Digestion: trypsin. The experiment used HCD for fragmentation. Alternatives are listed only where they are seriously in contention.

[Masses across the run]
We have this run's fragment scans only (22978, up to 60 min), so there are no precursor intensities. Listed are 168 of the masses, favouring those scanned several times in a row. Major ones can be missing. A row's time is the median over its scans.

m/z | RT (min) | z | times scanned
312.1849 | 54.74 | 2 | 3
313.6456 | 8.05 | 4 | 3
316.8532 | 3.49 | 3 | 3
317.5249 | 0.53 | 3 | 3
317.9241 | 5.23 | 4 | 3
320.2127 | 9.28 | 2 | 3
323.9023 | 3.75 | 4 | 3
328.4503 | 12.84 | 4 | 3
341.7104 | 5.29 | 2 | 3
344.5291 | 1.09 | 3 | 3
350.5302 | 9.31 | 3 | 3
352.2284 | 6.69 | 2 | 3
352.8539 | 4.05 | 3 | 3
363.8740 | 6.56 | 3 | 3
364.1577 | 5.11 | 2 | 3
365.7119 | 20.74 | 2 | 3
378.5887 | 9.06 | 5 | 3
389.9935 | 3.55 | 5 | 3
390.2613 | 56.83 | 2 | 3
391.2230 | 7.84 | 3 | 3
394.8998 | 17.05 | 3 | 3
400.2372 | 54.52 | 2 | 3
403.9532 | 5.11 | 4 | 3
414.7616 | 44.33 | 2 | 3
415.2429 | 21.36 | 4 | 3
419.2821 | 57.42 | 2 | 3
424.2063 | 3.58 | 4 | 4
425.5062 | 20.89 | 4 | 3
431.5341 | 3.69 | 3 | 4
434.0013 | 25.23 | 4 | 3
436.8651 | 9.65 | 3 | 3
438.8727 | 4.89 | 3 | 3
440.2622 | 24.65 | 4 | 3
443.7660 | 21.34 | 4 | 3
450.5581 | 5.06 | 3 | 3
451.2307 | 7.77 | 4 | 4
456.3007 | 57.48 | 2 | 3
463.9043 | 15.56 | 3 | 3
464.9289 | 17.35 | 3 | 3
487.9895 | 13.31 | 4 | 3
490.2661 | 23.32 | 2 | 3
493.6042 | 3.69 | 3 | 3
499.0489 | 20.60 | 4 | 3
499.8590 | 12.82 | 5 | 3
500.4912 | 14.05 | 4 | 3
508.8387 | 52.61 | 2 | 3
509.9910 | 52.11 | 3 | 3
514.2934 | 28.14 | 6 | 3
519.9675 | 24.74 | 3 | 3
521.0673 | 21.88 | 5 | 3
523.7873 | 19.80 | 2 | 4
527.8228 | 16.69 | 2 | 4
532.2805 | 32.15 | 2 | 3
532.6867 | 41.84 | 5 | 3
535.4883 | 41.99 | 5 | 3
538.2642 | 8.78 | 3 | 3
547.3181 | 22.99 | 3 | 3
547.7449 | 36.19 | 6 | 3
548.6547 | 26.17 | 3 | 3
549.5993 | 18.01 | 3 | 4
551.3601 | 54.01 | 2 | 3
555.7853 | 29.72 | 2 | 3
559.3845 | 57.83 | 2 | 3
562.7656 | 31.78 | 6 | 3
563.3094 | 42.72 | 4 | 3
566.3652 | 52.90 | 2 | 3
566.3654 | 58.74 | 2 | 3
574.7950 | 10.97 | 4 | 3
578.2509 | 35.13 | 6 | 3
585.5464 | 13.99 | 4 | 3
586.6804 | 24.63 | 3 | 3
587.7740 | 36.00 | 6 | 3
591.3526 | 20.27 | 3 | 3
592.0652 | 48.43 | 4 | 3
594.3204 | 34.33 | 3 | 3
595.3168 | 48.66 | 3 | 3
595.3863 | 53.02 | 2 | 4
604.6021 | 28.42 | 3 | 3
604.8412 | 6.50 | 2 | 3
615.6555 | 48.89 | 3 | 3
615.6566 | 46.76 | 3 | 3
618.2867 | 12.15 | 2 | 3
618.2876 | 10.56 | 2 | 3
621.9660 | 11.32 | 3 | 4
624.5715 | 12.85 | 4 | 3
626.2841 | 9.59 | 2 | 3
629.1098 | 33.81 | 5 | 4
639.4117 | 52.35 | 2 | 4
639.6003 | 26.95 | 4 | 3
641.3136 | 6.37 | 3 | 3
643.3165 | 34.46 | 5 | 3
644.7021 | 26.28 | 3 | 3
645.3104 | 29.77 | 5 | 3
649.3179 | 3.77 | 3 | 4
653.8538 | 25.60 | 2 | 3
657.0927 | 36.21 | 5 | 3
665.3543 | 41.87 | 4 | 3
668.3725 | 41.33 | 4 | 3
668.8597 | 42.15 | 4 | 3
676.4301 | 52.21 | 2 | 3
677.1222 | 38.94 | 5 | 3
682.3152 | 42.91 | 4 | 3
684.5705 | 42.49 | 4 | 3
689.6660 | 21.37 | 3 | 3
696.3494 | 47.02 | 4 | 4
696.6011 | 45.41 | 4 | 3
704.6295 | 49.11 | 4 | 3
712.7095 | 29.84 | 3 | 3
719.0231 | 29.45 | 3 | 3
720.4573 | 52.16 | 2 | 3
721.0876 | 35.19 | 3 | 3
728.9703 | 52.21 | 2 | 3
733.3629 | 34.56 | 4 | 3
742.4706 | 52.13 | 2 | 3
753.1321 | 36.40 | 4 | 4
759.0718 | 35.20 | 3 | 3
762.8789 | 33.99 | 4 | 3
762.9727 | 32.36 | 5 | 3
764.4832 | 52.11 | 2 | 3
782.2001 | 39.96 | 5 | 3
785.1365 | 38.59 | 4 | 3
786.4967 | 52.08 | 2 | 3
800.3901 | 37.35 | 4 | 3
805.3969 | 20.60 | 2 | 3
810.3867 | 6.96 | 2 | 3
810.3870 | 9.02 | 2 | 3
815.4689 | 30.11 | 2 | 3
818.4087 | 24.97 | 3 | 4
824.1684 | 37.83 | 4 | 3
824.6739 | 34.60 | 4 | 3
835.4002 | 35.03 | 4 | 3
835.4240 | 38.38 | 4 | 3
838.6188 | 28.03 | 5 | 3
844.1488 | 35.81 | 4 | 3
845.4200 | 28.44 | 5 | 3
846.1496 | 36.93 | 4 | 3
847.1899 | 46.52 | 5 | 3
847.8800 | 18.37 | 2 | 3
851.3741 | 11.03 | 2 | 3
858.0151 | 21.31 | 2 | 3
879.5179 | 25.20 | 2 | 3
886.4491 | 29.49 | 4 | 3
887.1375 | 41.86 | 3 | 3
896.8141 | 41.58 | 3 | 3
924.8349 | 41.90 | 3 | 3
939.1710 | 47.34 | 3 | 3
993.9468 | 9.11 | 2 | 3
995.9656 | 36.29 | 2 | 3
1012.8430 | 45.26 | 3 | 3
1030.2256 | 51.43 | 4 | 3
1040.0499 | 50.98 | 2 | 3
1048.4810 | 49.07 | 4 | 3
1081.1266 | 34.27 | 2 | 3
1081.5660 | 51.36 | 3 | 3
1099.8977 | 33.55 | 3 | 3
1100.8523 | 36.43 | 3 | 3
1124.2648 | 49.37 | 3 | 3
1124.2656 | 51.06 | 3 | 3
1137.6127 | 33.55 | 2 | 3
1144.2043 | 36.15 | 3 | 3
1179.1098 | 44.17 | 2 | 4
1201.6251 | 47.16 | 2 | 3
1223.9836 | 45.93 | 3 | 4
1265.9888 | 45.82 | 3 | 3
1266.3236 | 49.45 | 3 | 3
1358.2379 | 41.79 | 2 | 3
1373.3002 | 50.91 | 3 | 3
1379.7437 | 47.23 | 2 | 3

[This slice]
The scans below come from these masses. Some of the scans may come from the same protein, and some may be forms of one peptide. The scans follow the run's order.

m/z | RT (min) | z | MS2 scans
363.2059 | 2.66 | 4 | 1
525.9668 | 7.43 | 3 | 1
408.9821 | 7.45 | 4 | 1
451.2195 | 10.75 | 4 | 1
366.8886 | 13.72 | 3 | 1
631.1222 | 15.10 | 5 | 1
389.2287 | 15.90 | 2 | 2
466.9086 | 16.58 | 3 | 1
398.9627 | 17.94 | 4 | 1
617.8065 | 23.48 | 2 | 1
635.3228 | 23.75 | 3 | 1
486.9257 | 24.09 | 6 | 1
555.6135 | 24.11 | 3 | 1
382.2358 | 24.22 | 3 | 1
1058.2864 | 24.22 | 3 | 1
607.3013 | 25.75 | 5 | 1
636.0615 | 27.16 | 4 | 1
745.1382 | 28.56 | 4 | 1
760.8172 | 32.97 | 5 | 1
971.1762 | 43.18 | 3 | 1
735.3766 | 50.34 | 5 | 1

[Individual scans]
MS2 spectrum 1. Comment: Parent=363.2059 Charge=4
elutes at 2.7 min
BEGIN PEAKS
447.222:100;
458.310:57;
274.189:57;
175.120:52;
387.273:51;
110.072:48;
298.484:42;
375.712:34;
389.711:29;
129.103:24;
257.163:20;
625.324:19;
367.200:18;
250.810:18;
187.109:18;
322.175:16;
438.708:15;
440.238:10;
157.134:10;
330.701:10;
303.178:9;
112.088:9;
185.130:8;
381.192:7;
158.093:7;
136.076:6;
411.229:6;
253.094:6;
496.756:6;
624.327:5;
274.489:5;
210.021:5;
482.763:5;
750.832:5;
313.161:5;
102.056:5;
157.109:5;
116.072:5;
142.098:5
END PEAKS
Marked peaks: 110.072 [H immonium], 112.088 [R-NH3 immonium], 157.109 [y1-H2O], 157.134 [internal-AI-CO], 158.093 [y1-NH3], 175.120 [y1], 185.130 [internal-AI], 253.094 [internal-HD], 257.163 [y2-NH3], 274.189 [y2], 298.484 [b7^3+], 381.192 [b6-NH3^2+], 387.273 [y3], 389.711 [b6^2+], 438.708 [b7-NH3^2+], 447.222 [b7^2+], 458.310 [y4], 496.756 [b8^2+], 624.327 [b5-NH3]
Best hit: RKNNQHDVAIVR (99%)

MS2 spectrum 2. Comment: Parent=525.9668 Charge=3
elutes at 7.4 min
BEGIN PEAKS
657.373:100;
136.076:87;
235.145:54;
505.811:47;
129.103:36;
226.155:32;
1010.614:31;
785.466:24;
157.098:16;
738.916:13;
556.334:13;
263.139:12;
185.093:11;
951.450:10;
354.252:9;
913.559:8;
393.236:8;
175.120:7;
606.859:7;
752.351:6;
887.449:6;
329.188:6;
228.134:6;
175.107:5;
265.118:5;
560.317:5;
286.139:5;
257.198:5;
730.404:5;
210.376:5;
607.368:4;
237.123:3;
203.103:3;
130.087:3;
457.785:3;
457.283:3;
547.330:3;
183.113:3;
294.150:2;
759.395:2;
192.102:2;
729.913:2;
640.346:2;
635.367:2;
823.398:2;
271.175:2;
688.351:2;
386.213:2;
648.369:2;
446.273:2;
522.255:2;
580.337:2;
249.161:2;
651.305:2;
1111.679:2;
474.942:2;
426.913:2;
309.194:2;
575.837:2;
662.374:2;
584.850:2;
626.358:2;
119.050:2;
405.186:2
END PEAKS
Marked peaks: 136.076 [Y immonium], 175.107 [internal-TT-CO], 175.120 [y1], 185.093 [internal-TT-H2O], 203.103 [internal-TT], 226.155 [internal-PK], 235.145 [a2], 237.123 [internal-YT-CO], 257.198 [internal-KK], 263.139 [b2], 265.118 [internal-YT], 271.175 [y2-NH3], 329.188 [y6^2+], 354.252 [internal-PKK], 393.236 [y7^2+], 446.273 [y4], 457.283 [y8^2+], 457.785 [y8^2+ 13C], 505.811 [y9^2+], 547.330 [y10-H2O^2+], 556.334 [y10^2+], 560.317 [y5], 606.859 [y11^2+], 640.346 [y6-NH3], 657.373 [y6], 729.913 [y13-H2O^2+], 730.404 [y13-NH3^2+], 738.916 [y13^2+], 785.466 [y7], 913.559 [y8], 1010.614 [y9]
Best hit: VYTTTPKKPNSALR (99%)

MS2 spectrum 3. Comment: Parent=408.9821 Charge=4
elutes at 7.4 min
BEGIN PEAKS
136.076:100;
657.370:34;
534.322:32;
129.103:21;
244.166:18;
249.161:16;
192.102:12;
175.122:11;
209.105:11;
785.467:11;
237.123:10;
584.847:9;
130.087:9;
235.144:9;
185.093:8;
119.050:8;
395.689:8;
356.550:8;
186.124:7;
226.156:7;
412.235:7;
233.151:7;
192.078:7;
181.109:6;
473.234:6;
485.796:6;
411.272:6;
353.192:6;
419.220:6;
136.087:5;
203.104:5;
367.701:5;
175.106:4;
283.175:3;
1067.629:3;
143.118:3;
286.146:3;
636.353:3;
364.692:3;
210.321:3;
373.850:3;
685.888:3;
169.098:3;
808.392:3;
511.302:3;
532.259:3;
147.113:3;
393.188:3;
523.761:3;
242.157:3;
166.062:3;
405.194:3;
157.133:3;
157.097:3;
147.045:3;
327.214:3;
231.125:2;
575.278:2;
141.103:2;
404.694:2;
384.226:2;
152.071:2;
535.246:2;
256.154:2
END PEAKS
Relative to scan 2, the neutral mass is about 57.02 Da heavier. The peaks in common include scan 2's y1, y6 and y7. Shifted by that mass, divided by the ion's charge: that scan's y8^2+ to 485.796, y9 to 1067.629, y9^2+ to 534.322, y10^2+ to 584.847.
Marked peaks: 136.076 [Y immonium], 175.122 [y1], 185.093 [internal-TT-H2O], 203.104 [internal-TT], 226.156 [internal-KP], 235.144 [a2], 283.175 [internal-PK(cam)], 356.550 [y9^3+], 384.226 [y7-H2O^2+], 411.272 [internal-PK(cam)K], 485.796 [y8^2+], 534.322 [y9^2+], 584.847 [y10^2+], 657.370 [y6], 685.888 [y12^2+], 785.467 [y7], 1067.629 [y9]
Best hit: VYTTTPK(cam)KPNSALR (70%)

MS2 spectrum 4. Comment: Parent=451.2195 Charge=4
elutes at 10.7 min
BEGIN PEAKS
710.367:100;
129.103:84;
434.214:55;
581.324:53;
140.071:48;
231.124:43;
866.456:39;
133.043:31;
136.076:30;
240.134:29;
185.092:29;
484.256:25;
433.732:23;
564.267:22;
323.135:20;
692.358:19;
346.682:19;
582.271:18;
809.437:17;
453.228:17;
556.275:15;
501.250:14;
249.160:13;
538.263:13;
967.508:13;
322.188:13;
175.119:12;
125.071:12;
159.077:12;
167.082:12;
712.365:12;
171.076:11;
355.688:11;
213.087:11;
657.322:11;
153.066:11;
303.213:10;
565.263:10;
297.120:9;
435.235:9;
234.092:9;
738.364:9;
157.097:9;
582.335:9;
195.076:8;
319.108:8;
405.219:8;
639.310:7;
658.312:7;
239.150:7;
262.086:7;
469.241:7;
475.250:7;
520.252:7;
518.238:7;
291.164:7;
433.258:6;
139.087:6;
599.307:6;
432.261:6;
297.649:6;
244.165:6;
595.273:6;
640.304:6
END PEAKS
Marked peaks: 129.103 [y1-H2O], 133.043 [C(cam) immonium], 213.087 [b2-H2O], 291.164 [y4^2+], 303.213 [y2], 319.108 [internal-C(cam)TG], 346.682 [y5-H2O^2+], 355.688 [y5^2+], 405.219 [y6^2+], 433.258 [y3-NH3], 433.732 [y7^2+], 469.241 [b4-H2O], 475.250 [y8-H2O^2+], 484.256 [y8^2+], 556.275 [b5-H2O], 564.267 [y9^2+], 581.324 [y4], 657.322 [b6-H2O], 658.312 [y11^2+], 692.358 [y5-H2O], 710.367 [y5], 809.437 [y6], 866.456 [y7], 967.508 [y8]
Best hit: ETQKSTC(cam)TGVEMFRK (99%)

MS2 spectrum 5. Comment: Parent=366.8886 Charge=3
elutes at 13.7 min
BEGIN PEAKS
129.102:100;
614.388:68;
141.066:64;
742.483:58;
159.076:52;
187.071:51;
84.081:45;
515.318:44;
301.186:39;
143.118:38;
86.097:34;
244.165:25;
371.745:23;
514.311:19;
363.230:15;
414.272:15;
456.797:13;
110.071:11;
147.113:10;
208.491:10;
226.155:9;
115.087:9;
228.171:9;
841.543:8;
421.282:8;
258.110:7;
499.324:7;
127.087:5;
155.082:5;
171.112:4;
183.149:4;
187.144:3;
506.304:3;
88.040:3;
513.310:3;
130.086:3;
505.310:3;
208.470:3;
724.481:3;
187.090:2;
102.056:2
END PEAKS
Marked peaks: 84.081 [K-NH3 immonium], 86.097 [L/I immonium], 88.040 [D immonium], 127.087 [internal-GP-CO], 129.102 [y1-H2O], 130.086 [y1-NH3], 143.118 [internal-AV-CO], 147.113 [y1], 155.082 [internal-GP], 159.076 [a2], 171.112 [internal-AV], 187.071 [b2], 226.155 [y2-H2O], 228.171 [internal-VK], 244.165 [y2], 258.110 [b3], 301.186 [y3], 363.230 [y7-NH3^2+], 371.745 [y7^2+], 414.272 [y4], 421.282 [y8^2+], 456.797 [y9^2+], 505.310 [y10-H2O^2+], 514.311 [y10^2+], 515.318 [y5], 614.388 [y6], 742.483 [y7], 841.543 [y8]
Best hit: ADAVKVTLGPK (99%)

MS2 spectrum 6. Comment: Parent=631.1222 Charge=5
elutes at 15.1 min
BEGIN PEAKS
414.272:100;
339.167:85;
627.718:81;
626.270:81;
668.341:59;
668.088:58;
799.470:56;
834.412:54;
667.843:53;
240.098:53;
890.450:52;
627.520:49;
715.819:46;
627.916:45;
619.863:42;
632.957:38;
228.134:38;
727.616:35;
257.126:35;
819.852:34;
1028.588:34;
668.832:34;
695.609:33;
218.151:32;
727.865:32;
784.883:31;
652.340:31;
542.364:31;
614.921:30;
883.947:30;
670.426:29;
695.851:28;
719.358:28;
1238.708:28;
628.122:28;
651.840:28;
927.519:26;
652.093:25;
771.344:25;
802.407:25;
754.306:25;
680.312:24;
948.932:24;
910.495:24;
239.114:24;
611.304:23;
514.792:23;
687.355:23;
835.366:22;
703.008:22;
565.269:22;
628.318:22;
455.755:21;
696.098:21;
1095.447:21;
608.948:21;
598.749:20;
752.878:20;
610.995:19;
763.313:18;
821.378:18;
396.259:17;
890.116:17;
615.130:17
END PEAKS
Marked peaks: 218.151 [y2], 228.134 [b2], 339.167 [b3-NH3], 396.259 [y4-H2O], 414.272 [y4], 455.755 [y8-NH3^2+], 514.792 [y9^2+], 542.364 [y5], 619.863 [y11^2+], 627.520 [precursor-H2O^5+], 627.718 [precursor-NH3^5+], 627.916 [precursor-NH3^5+ 13C], 628.122 [precursor-NH3^5+ 13C2], 628.318 [precursor-NH3^5+ 13C3], 670.426 [y6], 799.470 [y7], 890.116 [y23^3+], 890.450 [y23^3+ 13C], 910.495 [y8-NH3], 927.519 [y8], 948.932 [b16-NH3^2+], 1028.588 [y9], 1238.708 [y11]
Best hit: QVQQPVMDRYQQHGM(ox)APLTQEQKPVAK (50%) or QVQQPVM(ox)DRYQQHGMAPLTQEQKPVAK (40%)
Too few site-determining ions to place the modification firmly.

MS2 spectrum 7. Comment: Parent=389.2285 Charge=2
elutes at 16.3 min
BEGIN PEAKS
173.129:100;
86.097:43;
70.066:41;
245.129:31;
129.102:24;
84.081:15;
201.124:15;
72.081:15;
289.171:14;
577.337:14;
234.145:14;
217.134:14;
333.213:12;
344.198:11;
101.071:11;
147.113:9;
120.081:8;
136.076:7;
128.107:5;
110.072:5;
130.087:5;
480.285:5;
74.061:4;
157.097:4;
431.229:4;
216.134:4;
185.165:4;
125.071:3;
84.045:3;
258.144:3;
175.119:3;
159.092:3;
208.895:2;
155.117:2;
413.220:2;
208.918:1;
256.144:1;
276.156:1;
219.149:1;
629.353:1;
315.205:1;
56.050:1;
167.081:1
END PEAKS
Marked peaks: 70.066 [P immonium], 72.081 [V immonium], 74.061 [a1], 84.081 [K-NH3 immonium], 120.081 [F immonium], 129.102 [y1-H2O], 130.087 [y1-NH3], 147.113 [y1], 173.129 [a2], 201.124 [b2], 216.134 [y2-H2O], 217.134 [internal-PF-CO], 234.145 [y2], 245.129 [internal-PF], 289.171 [y5^2+], 315.205 [y3-H2O], 333.213 [y3], 344.198 [internal-VPF], 431.229 [internal-PFVS], 480.285 [y4], 577.337 [y5]
Best hit: TVPFVSK (90%)

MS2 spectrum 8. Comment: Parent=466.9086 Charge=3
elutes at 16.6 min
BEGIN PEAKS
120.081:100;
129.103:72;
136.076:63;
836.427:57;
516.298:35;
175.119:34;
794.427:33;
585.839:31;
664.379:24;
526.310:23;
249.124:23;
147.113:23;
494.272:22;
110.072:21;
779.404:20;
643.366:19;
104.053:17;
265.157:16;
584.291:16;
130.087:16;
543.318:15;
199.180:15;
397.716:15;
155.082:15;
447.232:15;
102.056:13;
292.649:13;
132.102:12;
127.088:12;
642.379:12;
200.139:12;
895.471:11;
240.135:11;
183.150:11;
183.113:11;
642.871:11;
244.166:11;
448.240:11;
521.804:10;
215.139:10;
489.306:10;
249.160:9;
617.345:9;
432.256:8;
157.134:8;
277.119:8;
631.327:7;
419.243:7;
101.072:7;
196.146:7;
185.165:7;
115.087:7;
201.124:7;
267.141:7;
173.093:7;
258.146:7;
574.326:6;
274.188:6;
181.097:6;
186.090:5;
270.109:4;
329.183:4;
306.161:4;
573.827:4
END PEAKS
Marked peaks: 102.056 [E immonium], 110.072 [H immonium], 120.081 [F immonium], 175.119 [y1], 249.124 [a2], 277.119 [b2], 292.649 [y5^2+], 329.183 [internal-NLT], 397.716 [y7^2+], 419.243 [internal-PLHA], 447.232 [y4], 448.240 [y8^2+], 584.291 [y5], 794.427 [y7], 895.471 [y8]
Best hit: FENLTPLHANSR (99%)

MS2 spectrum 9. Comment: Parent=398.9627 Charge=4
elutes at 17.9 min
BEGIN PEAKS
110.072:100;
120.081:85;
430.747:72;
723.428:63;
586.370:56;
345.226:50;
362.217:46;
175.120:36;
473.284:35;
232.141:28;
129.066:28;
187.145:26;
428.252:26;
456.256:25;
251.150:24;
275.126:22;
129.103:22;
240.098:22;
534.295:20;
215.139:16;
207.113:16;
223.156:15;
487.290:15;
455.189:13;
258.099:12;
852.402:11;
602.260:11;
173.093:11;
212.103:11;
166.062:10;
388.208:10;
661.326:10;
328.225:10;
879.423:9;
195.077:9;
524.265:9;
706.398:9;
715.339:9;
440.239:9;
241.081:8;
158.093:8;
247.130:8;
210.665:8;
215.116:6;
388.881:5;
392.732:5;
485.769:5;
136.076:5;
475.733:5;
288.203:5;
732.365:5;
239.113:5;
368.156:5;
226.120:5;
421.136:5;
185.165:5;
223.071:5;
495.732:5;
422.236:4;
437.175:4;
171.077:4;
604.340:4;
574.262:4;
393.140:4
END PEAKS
Marked peaks: 110.072 [H immonium], 120.081 [F immonium], 158.093 [y1-NH3], 175.120 [y1], 215.116 [y2-NH3], 223.156 [internal-IH-CO], 232.141 [y2], 239.113 [b2-H2O], 240.098 [b2-NH3], 247.130 [internal-HH-CO], 251.150 [internal-IH], 275.126 [internal-HH], 345.226 [y3], 362.217 [y6^2+], 368.156 [b3-H2O], 388.208 [internal-IHH], 422.236 [y7-NH3^2+], 430.747 [y7^2+], 455.189 [b4-H2O], 456.256 [y4-NH3], 473.284 [y4], 487.290 [y8^2+], 495.732 [b8-NH3^2+], 586.370 [y5], 602.260 [b5-H2O], 604.340 [y10^2+], 706.398 [y6-NH3], 715.339 [b6-H2O], 723.428 [y6], 852.402 [b7-H2O]
Best hit: QQESFIHHIQIGR (99%)

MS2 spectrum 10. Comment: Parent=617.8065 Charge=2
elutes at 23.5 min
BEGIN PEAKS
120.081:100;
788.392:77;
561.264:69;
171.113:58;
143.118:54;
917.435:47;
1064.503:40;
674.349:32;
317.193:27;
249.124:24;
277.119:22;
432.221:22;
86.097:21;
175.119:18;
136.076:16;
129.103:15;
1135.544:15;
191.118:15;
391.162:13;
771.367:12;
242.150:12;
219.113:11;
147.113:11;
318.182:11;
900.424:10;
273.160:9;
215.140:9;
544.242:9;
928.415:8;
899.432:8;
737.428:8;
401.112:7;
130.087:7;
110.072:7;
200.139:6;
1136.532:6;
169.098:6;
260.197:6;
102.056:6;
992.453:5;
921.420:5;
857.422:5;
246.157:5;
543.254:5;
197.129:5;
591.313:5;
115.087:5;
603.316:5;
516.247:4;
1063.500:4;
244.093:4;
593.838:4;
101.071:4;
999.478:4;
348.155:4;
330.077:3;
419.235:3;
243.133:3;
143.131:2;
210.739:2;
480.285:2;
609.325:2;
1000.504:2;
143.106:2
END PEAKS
Marked peaks: 86.097 [L/I immonium], 102.056 [E immonium], 120.081 [F immonium], 143.118 [a2], 171.113 [b2], 175.119 [y1], 191.118 [internal-AF-CO], 215.140 [internal-IE-CO], 219.113 [internal-AF], 243.133 [internal-IE], 244.093 [internal-EN], 246.157 [y2], 249.124 [internal-FE-CO], 277.119 [internal-FE], 317.193 [y3], 318.182 [b3], 348.155 [internal-AFE], 391.162 [internal-FEN], 432.221 [y4], 543.254 [b5-H2O], 544.242 [b5-NH3], 561.264 [b5], 674.349 [b6], 771.367 [y7-NH3], 788.392 [y7], 899.432 [y8-H2O], 917.435 [y8], 1064.503 [y9], 1135.544 [y10]
Best hit: VAFENIEDAAR (99%)

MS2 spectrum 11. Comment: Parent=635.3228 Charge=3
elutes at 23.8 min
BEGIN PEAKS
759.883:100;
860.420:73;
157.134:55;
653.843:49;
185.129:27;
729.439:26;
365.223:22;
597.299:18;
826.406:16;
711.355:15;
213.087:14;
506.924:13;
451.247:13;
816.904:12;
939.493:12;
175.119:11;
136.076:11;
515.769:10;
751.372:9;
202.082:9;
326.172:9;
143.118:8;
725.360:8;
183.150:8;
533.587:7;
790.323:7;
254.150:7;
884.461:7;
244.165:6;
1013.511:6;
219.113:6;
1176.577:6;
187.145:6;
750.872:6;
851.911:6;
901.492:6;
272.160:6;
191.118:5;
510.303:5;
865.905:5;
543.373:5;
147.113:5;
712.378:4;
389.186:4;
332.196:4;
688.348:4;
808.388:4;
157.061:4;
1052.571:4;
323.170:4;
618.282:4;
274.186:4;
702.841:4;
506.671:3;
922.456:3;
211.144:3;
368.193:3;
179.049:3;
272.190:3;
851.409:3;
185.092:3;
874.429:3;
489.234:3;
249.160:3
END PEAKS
Marked peaks: 136.076 [Y immonium], 157.134 [a2], 175.119 [y1], 185.092 [internal-PD-CO], 185.129 [b2], 202.082 [internal-SN], 213.087 [internal-PD], 244.165 [a3], 254.150 [b3-H2O], 272.160 [b3], 272.190 [y4^2+], 274.186 [y2], 326.172 [internal-PDL], 365.223 [y6^2+], 368.193 [b4-H2O], 451.247 [y8^2+], 489.234 [internal-PDLY], 515.769 [y9^2+], 543.373 [y4], 597.299 [y10^2+], 618.282 [internal-PDLYE], 653.843 [y11^2+], 702.841 [y12-NH3^2+], 729.439 [y6], 750.872 [y13-H2O^2+], 751.372 [y13-NH3^2+], 759.883 [y13^2+], 808.388 [y14-NH3^2+], 816.904 [y14^2+], 851.409 [y15-H2O^2+], 851.911 [y15-NH3^2+], 860.420 [y15^2+], 874.429 [b8], 884.461 [y8-NH3], 901.492 [y8], 1013.511 [y9-NH3], 1176.577 [y10-NH3]
Best hit: ALSNPDLYEGDGELRVR (99%)

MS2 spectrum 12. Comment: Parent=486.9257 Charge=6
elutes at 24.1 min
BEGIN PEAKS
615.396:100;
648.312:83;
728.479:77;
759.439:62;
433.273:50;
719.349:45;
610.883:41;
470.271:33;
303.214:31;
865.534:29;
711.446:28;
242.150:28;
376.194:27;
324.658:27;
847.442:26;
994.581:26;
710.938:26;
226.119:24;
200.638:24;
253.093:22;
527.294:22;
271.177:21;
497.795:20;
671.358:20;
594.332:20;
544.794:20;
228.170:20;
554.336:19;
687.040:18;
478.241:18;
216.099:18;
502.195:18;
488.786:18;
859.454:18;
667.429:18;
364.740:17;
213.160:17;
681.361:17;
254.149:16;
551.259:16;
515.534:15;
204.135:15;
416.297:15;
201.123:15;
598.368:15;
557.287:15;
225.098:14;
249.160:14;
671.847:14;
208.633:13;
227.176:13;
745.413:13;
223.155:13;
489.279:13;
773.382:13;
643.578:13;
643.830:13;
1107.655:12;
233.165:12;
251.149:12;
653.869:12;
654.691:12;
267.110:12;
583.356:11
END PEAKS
Marked peaks: 201.123 [internal-SL], 216.099 [internal-TN], 223.155 [internal-HL-CO], 225.098 [internal-HS], 227.176 [internal-LL], 228.170 [b2], 242.150 [internal-LQ], 251.149 [internal-HL], 253.093 [internal-DH], 267.110 [internal-EH], 303.214 [y2], 364.740 [y6^2+], 416.297 [y3], 433.273 [y7^2+], 478.241 [b8^2+], 488.786 [y8-H2O^2+], 489.279 [y8-NH3^2+], 497.795 [y8^2+], 502.195 [internal-PSAMD], 554.336 [y9^2+], 598.368 [y5-NH3], 610.883 [y10^2+], 615.396 [y5], 654.691 [y17^3+], 667.429 [y11^2+], 687.040 [y18^3+], 710.938 [y12^2+], 711.446 [y6-NH3], 728.479 [y6], 865.534 [y7], 994.581 [y8], 1107.655 [y9]
Best hit: VKTNYDHPSAMDHSLLLEHLQALKR (99%)

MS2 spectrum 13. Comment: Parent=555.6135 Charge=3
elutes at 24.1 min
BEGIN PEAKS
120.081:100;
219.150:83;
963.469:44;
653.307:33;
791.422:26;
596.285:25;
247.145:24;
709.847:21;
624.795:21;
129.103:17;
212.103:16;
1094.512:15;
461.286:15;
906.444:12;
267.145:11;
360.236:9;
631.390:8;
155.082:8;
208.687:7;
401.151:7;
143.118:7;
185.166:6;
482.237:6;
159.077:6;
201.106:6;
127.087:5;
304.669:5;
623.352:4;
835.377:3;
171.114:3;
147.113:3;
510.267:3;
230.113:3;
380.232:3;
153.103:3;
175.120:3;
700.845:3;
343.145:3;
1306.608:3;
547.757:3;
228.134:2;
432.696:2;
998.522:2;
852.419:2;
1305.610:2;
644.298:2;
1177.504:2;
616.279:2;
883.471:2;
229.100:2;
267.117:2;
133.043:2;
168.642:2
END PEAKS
Marked peaks: 120.081 [F immonium], 127.087 [internal-GP-CO], 129.103 [y1-H2O], 133.043 [C(cam) immonium], 143.118 [internal-IG-CO], 147.113 [y1], 155.082 [internal-GP], 159.077 [internal-TG], 171.114 [internal-IG], 201.106 [internal-PM-CO], 212.103 [internal-GGP], 219.150 [a2], 228.134 [internal-IGG], 229.100 [internal-PM], 247.145 [b2], 343.145 [internal-GGPM], 360.236 [y3], 401.151 [internal-PMGD], 461.286 [y4], 482.237 [y9^2+], 547.757 [y10^2+], 596.285 [y11^2+], 616.279 [y12-NH3^2+], 624.795 [y12^2+], 631.390 [y6], 644.298 [y13-H2O^2+], 653.307 [y13^2+], 700.845 [y14-H2O^2+], 709.847 [y14^2+], 791.422 [y7], 906.444 [y8], 963.469 [y9], 1094.512 [y10], 1305.610 [b13], 1306.608 [b13 13C]
Best hit: FVIGGPMGDC(cam)GLTGRK (99%)

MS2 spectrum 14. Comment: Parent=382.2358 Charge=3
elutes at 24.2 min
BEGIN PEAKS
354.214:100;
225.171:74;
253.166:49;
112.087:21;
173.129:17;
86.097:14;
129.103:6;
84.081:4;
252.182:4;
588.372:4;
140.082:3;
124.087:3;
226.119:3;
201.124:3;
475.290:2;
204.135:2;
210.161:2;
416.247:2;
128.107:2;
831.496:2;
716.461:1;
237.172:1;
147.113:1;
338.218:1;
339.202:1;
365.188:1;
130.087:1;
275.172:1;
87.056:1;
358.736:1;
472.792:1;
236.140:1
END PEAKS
Marked peaks: 84.081 [K-NH3 immonium], 86.097 [L/I immonium], 129.103 [y1-H2O], 130.087 [y1-NH3], 147.113 [y1], 173.129 [a2], 201.124 [b2], 204.135 [y2], 275.172 [y3], 358.736 [y7^2+], 416.247 [y8^2+], 472.792 [y9^2+], 475.290 [y5], 588.372 [y6], 716.461 [y7], 831.496 [y8]
Best hit: SIIDKLSLAGK (99%)

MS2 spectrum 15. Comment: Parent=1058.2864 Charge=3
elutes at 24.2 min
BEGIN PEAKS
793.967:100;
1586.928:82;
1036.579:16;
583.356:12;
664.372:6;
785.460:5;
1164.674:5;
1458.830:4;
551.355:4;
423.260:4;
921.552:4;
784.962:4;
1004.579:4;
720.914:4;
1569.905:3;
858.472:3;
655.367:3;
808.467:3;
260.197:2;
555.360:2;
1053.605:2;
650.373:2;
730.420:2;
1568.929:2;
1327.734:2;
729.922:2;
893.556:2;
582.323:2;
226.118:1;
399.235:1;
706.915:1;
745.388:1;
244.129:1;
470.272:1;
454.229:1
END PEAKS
Marked peaks: none made
Best hit: none found

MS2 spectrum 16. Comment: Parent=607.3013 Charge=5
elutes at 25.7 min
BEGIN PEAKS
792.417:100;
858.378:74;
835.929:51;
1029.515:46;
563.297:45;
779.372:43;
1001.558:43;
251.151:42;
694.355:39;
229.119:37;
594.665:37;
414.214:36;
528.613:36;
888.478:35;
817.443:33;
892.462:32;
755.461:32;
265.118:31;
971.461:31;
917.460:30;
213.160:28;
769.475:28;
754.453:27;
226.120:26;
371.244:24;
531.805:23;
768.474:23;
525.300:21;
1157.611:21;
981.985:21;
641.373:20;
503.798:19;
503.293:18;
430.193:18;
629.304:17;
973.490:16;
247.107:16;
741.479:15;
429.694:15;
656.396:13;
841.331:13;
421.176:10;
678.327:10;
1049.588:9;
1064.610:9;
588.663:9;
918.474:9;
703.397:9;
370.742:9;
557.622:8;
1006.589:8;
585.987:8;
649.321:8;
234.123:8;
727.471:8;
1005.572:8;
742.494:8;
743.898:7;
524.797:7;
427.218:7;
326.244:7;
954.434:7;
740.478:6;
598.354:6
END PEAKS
Marked peaks: 213.160 [internal-LV], 229.119 [internal-DL], 251.151 [b2], 414.214 [b3], 421.176 [b7-NH3^2+], 427.218 [internal-PVTE], 429.694 [b7^2+], 528.613 [y14^3+], 557.622 [y15^3+], 563.297 [y5], 629.304 [b5], 678.327 [y6], 694.355 [y12^2+], 743.898 [y13^2+], 779.372 [y7], 792.417 [y14^2+], 835.929 [y15^2+], 858.378 [b7], 892.462 [y8], 917.460 [y16^2+], 954.434 [b8-NH3], 971.461 [b8], 981.985 [y17^2+], 1029.515 [y9], 1157.611 [y10]
Best hit: IHYSQNDLVEYSPVTEKHLTDGMTVR (99%)

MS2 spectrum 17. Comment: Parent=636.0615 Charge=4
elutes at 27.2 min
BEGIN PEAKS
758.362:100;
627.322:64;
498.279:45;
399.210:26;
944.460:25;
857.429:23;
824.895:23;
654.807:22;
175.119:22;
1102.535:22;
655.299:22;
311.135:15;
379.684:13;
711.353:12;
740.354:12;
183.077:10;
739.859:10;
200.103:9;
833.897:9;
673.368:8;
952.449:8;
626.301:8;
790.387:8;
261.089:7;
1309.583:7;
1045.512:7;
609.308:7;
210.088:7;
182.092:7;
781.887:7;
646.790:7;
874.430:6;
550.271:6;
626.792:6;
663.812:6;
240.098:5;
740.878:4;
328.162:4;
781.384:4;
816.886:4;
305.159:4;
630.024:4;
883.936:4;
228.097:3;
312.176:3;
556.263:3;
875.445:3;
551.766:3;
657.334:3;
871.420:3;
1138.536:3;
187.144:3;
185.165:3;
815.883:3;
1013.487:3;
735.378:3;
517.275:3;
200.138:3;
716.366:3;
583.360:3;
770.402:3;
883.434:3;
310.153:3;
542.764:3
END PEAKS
Marked peaks: 175.119 [y1], 182.092 [b2-H2O], 183.077 [b2-NH3], 200.103 [b2], 261.089 [internal-ME], 305.159 [y5-H2O^2+], 310.153 [b3-H2O], 311.135 [b3-NH3], 312.176 [y2], 328.162 [b3], 379.684 [y6^2+], 399.210 [y3], 498.279 [y4], 542.764 [y10-H2O^2+], 551.766 [y10^2+], 609.308 [y5-H2O], 626.301 [b10-H2O^2+], 626.792 [b10-NH3^2+], 627.322 [y5], 654.807 [b11-H2O^2+], 655.299 [b11-NH3^2+], 663.812 [b11^2+], 711.353 [b12-H2O^2+], 739.859 [b13-H2O^2+], 740.354 [y6-H2O], 758.362 [y6], 781.384 [y20^3+], 790.387 [b14-H2O^2+], 833.897 [b15-H2O^2+], 857.429 [y7], 883.434 [b16-H2O^2+], 883.936 [b16-NH3^2+], 944.460 [y8], 952.449 [b8-NH3], 1013.487 [b18-H2O^2+], 1045.512 [y9], 1102.535 [y10], 1138.536 [b9-NH3], 1309.583 [b11-NH3]
Best hit: QAQQELRDWNGLGTSVMEVSHR (99%)

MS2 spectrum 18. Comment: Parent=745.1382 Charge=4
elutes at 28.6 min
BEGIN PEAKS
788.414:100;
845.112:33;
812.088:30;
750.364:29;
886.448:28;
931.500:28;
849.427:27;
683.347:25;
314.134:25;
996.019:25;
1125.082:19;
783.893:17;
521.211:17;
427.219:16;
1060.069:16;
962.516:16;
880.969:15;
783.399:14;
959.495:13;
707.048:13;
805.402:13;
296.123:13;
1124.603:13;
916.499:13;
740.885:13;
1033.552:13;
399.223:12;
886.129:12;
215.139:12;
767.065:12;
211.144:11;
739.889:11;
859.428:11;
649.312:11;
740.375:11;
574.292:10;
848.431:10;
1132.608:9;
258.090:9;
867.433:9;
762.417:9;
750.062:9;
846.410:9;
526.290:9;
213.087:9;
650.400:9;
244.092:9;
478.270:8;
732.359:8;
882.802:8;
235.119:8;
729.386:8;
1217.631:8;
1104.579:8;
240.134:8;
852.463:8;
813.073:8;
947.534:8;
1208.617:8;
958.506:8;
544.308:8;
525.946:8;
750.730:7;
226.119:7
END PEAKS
Marked peaks: 211.144 [internal-PI], 213.087 [b2-H2O], 215.139 [internal-TI], 314.134 [b3-H2O], 427.219 [b4-H2O], 525.946 [y12^3+], 526.290 [b5-H2O], 683.347 [y10^2+], 707.048 [y17^3+], 739.889 [y11^2+], 740.885 [precursor-NH3^4+], 750.062 [y18^3+], 788.414 [y12^2+], 812.088 [y19^3+], 845.112 [y20^3+], 852.463 [y13^2+], 859.428 [b7], 880.969 [y14^2+], 882.802 [y21^3+], 931.500 [y15^2+], 996.019 [y16^2+], 1060.069 [y17^2+], 1208.617 [y19-H2O^2+], 1217.631 [y19^2+]
Best hit: ETTIVWEKETGKPIYNAIVWQC(cam)RR (99%)

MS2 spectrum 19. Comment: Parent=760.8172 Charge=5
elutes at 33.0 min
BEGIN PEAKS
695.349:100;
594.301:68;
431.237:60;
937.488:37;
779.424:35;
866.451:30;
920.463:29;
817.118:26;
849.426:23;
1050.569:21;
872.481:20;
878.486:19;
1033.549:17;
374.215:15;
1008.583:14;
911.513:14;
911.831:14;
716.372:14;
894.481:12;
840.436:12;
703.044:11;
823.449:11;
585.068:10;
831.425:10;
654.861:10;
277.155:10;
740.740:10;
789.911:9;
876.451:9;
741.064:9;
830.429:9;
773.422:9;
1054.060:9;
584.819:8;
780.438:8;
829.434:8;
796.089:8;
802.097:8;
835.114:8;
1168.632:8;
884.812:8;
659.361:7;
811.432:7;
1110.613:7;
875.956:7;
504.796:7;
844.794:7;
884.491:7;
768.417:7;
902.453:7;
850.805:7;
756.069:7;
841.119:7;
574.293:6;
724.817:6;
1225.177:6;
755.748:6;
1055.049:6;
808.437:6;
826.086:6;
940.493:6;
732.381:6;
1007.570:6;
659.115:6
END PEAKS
Marked peaks: 374.215 [y4], 431.237 [y5], 594.301 [y6], 659.361 [b6-H2O], 695.349 [y7], 755.748 [b22^3+], 779.424 [b23^3+], 817.118 [b24^3+], 849.426 [y8-NH3], 850.805 [b25^3+], 866.451 [y8], 884.491 [b26^3+], 920.463 [y9-NH3], 937.488 [y9], 1033.549 [y10-NH3], 1050.569 [y10], 1168.632 [b23^2+], 1225.177 [b24^2+]
Best hit: TKPHVNVGTIGHVDHGKTTLTAAITTVLAK(carb)TYGGAAR (40%)

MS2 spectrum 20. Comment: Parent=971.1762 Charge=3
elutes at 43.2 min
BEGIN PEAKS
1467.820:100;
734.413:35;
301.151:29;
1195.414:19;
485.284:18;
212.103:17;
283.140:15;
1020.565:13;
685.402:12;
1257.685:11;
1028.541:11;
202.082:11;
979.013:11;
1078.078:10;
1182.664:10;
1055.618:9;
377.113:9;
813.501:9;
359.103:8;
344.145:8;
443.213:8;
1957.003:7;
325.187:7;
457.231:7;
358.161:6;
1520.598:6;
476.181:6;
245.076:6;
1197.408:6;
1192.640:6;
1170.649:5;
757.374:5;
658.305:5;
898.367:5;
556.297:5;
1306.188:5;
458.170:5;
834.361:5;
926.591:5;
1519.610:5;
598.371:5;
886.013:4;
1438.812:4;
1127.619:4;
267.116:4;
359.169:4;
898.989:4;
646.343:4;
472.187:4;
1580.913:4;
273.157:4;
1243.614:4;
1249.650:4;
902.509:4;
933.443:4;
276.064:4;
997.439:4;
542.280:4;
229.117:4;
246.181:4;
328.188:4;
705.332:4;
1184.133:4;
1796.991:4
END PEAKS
Marked peaks: 202.082 [b2], 212.103 [internal-PN], 229.117 [internal-ID], 245.076 [internal-DE], 273.157 [a3], 276.064 [internal-C(cam)D], 283.140 [b3-H2O], 301.151 [b3], 325.187 [internal-LPN], 328.188 [internal-VID], 344.145 [internal-DEV], 358.161 [internal-IDE], 359.103 [internal-C(cam)DT-H2O], 377.113 [internal-C(cam)DT], 443.213 [internal-DEVV], 457.231 [internal-VIDE], 476.181 [internal-VC(cam)DT], 485.284 [y4], 598.371 [y5], 658.305 [b6], 685.402 [y6], 734.413 [y13^2+], 757.374 [b7], 813.501 [y7], 898.989 [y16^2+], 926.591 [y8], 979.013 [y17^2+], 1028.541 [y18^2+], 1055.618 [y9], 1078.078 [y19^2+], 1127.619 [y20^2+], 1170.649 [y10], 1249.650 [y22^2+], 1257.685 [y11], 1306.188 [y23^2+], 1467.820 [y13], 1580.913 [y14], 1796.991 [y16], 1957.003 [y17]
Best hit: NSVIDEVVVC(cam)DTIPLSDEIKSLPNVR (99%)

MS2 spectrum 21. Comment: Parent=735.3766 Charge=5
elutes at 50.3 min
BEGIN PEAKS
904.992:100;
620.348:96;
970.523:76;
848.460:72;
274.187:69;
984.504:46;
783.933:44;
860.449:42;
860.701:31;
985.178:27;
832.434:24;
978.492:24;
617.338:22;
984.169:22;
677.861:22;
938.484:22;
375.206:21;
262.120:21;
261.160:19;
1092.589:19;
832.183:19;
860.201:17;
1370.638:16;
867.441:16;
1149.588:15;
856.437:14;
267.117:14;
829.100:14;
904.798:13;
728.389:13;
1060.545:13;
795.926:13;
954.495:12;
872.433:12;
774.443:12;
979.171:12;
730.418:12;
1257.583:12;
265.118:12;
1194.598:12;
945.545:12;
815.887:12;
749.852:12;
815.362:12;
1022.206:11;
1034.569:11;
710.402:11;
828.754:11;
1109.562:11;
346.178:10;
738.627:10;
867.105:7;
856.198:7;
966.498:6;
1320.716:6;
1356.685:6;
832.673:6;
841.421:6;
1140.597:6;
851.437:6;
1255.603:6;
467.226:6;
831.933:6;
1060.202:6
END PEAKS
Marked peaks: 261.160 [internal-LF], 262.120 [internal-FN], 274.187 [y2], 346.178 [b3], 467.226 [internal-HTLD], 620.348 [y10^2+], 677.861 [y11^2+], 728.389 [y18^3+], 783.933 [y13^2+], 828.754 [y20^3+], 848.460 [y14^2+], 856.437 [y7-NH3], 867.105 [y21^3+], 867.441 [y21^3+ 13C], 904.798 [y22^3+], 904.992 [y15^2+], 938.484 [y23^3+], 970.523 [y16^2+], 984.169 [y24^3+], 984.504 [y24^3+ 13C], 1034.569 [y17^2+], 1109.562 [y9-NH3], 1140.597 [y19-H2O^2+], 1149.588 [y19^2+], 1356.685 [y22^2+]
Best hit: TMLFNIHTLDWDDKMLEVLDIPREMLPEVR via the M+3 peak (90%) or TMLFN(deam)IHTLDWDDKMLEVLDIPREMLPEVR via the M+2 peak (5%)
Deamidation and a 13C precursor both add about 1 Da.

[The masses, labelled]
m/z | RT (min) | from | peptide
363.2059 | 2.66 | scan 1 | RKNNQHDVAIVR
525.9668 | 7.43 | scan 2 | VYTTTPKKPNSALR
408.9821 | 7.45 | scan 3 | VYTTTPK(cam)KPNSALR (uncertain)
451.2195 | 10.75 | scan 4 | ETQKSTC(cam)TGVEMFRK
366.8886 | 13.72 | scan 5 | ADAVKVTLGPK
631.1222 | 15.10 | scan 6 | QVQQPVMDRYQQHGM(ox)APLTQEQKPVAK (site uncertain)
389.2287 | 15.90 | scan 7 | TVPFVSK
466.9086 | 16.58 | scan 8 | FENLTPLHANSR
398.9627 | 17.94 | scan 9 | QQESFIHHIQIGR
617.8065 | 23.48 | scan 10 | VAFENIEDAAR
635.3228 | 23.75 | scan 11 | ALSNPDLYEGDGELRVR
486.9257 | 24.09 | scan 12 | VKTNYDHPSAMDHSLLLEHLQALKR
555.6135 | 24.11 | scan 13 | FVIGGPMGDC(cam)GLTGRK
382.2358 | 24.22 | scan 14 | SIIDKLSLAGK
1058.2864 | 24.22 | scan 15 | unknown
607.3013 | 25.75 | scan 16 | IHYSQNDLVEYSPVTEKHLTDGMTVR
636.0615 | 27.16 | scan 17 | QAQQELRDWNGLGTSVMEVSHR
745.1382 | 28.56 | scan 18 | ETTIVWEKETGKPIYNAIVWQC(cam)RR
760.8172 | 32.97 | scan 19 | TKPHVNVGTIGHVDHGKTTLTAAITTVLAK(carb)TYGGAAR (only a guess)
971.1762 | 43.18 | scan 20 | NSVIDEVVVC(cam)DTIPLSDEIKSLPNVR
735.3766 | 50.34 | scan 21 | TMLFNIHTLDWDDKMLEVLDIPREMLPEVR via the M+3 peak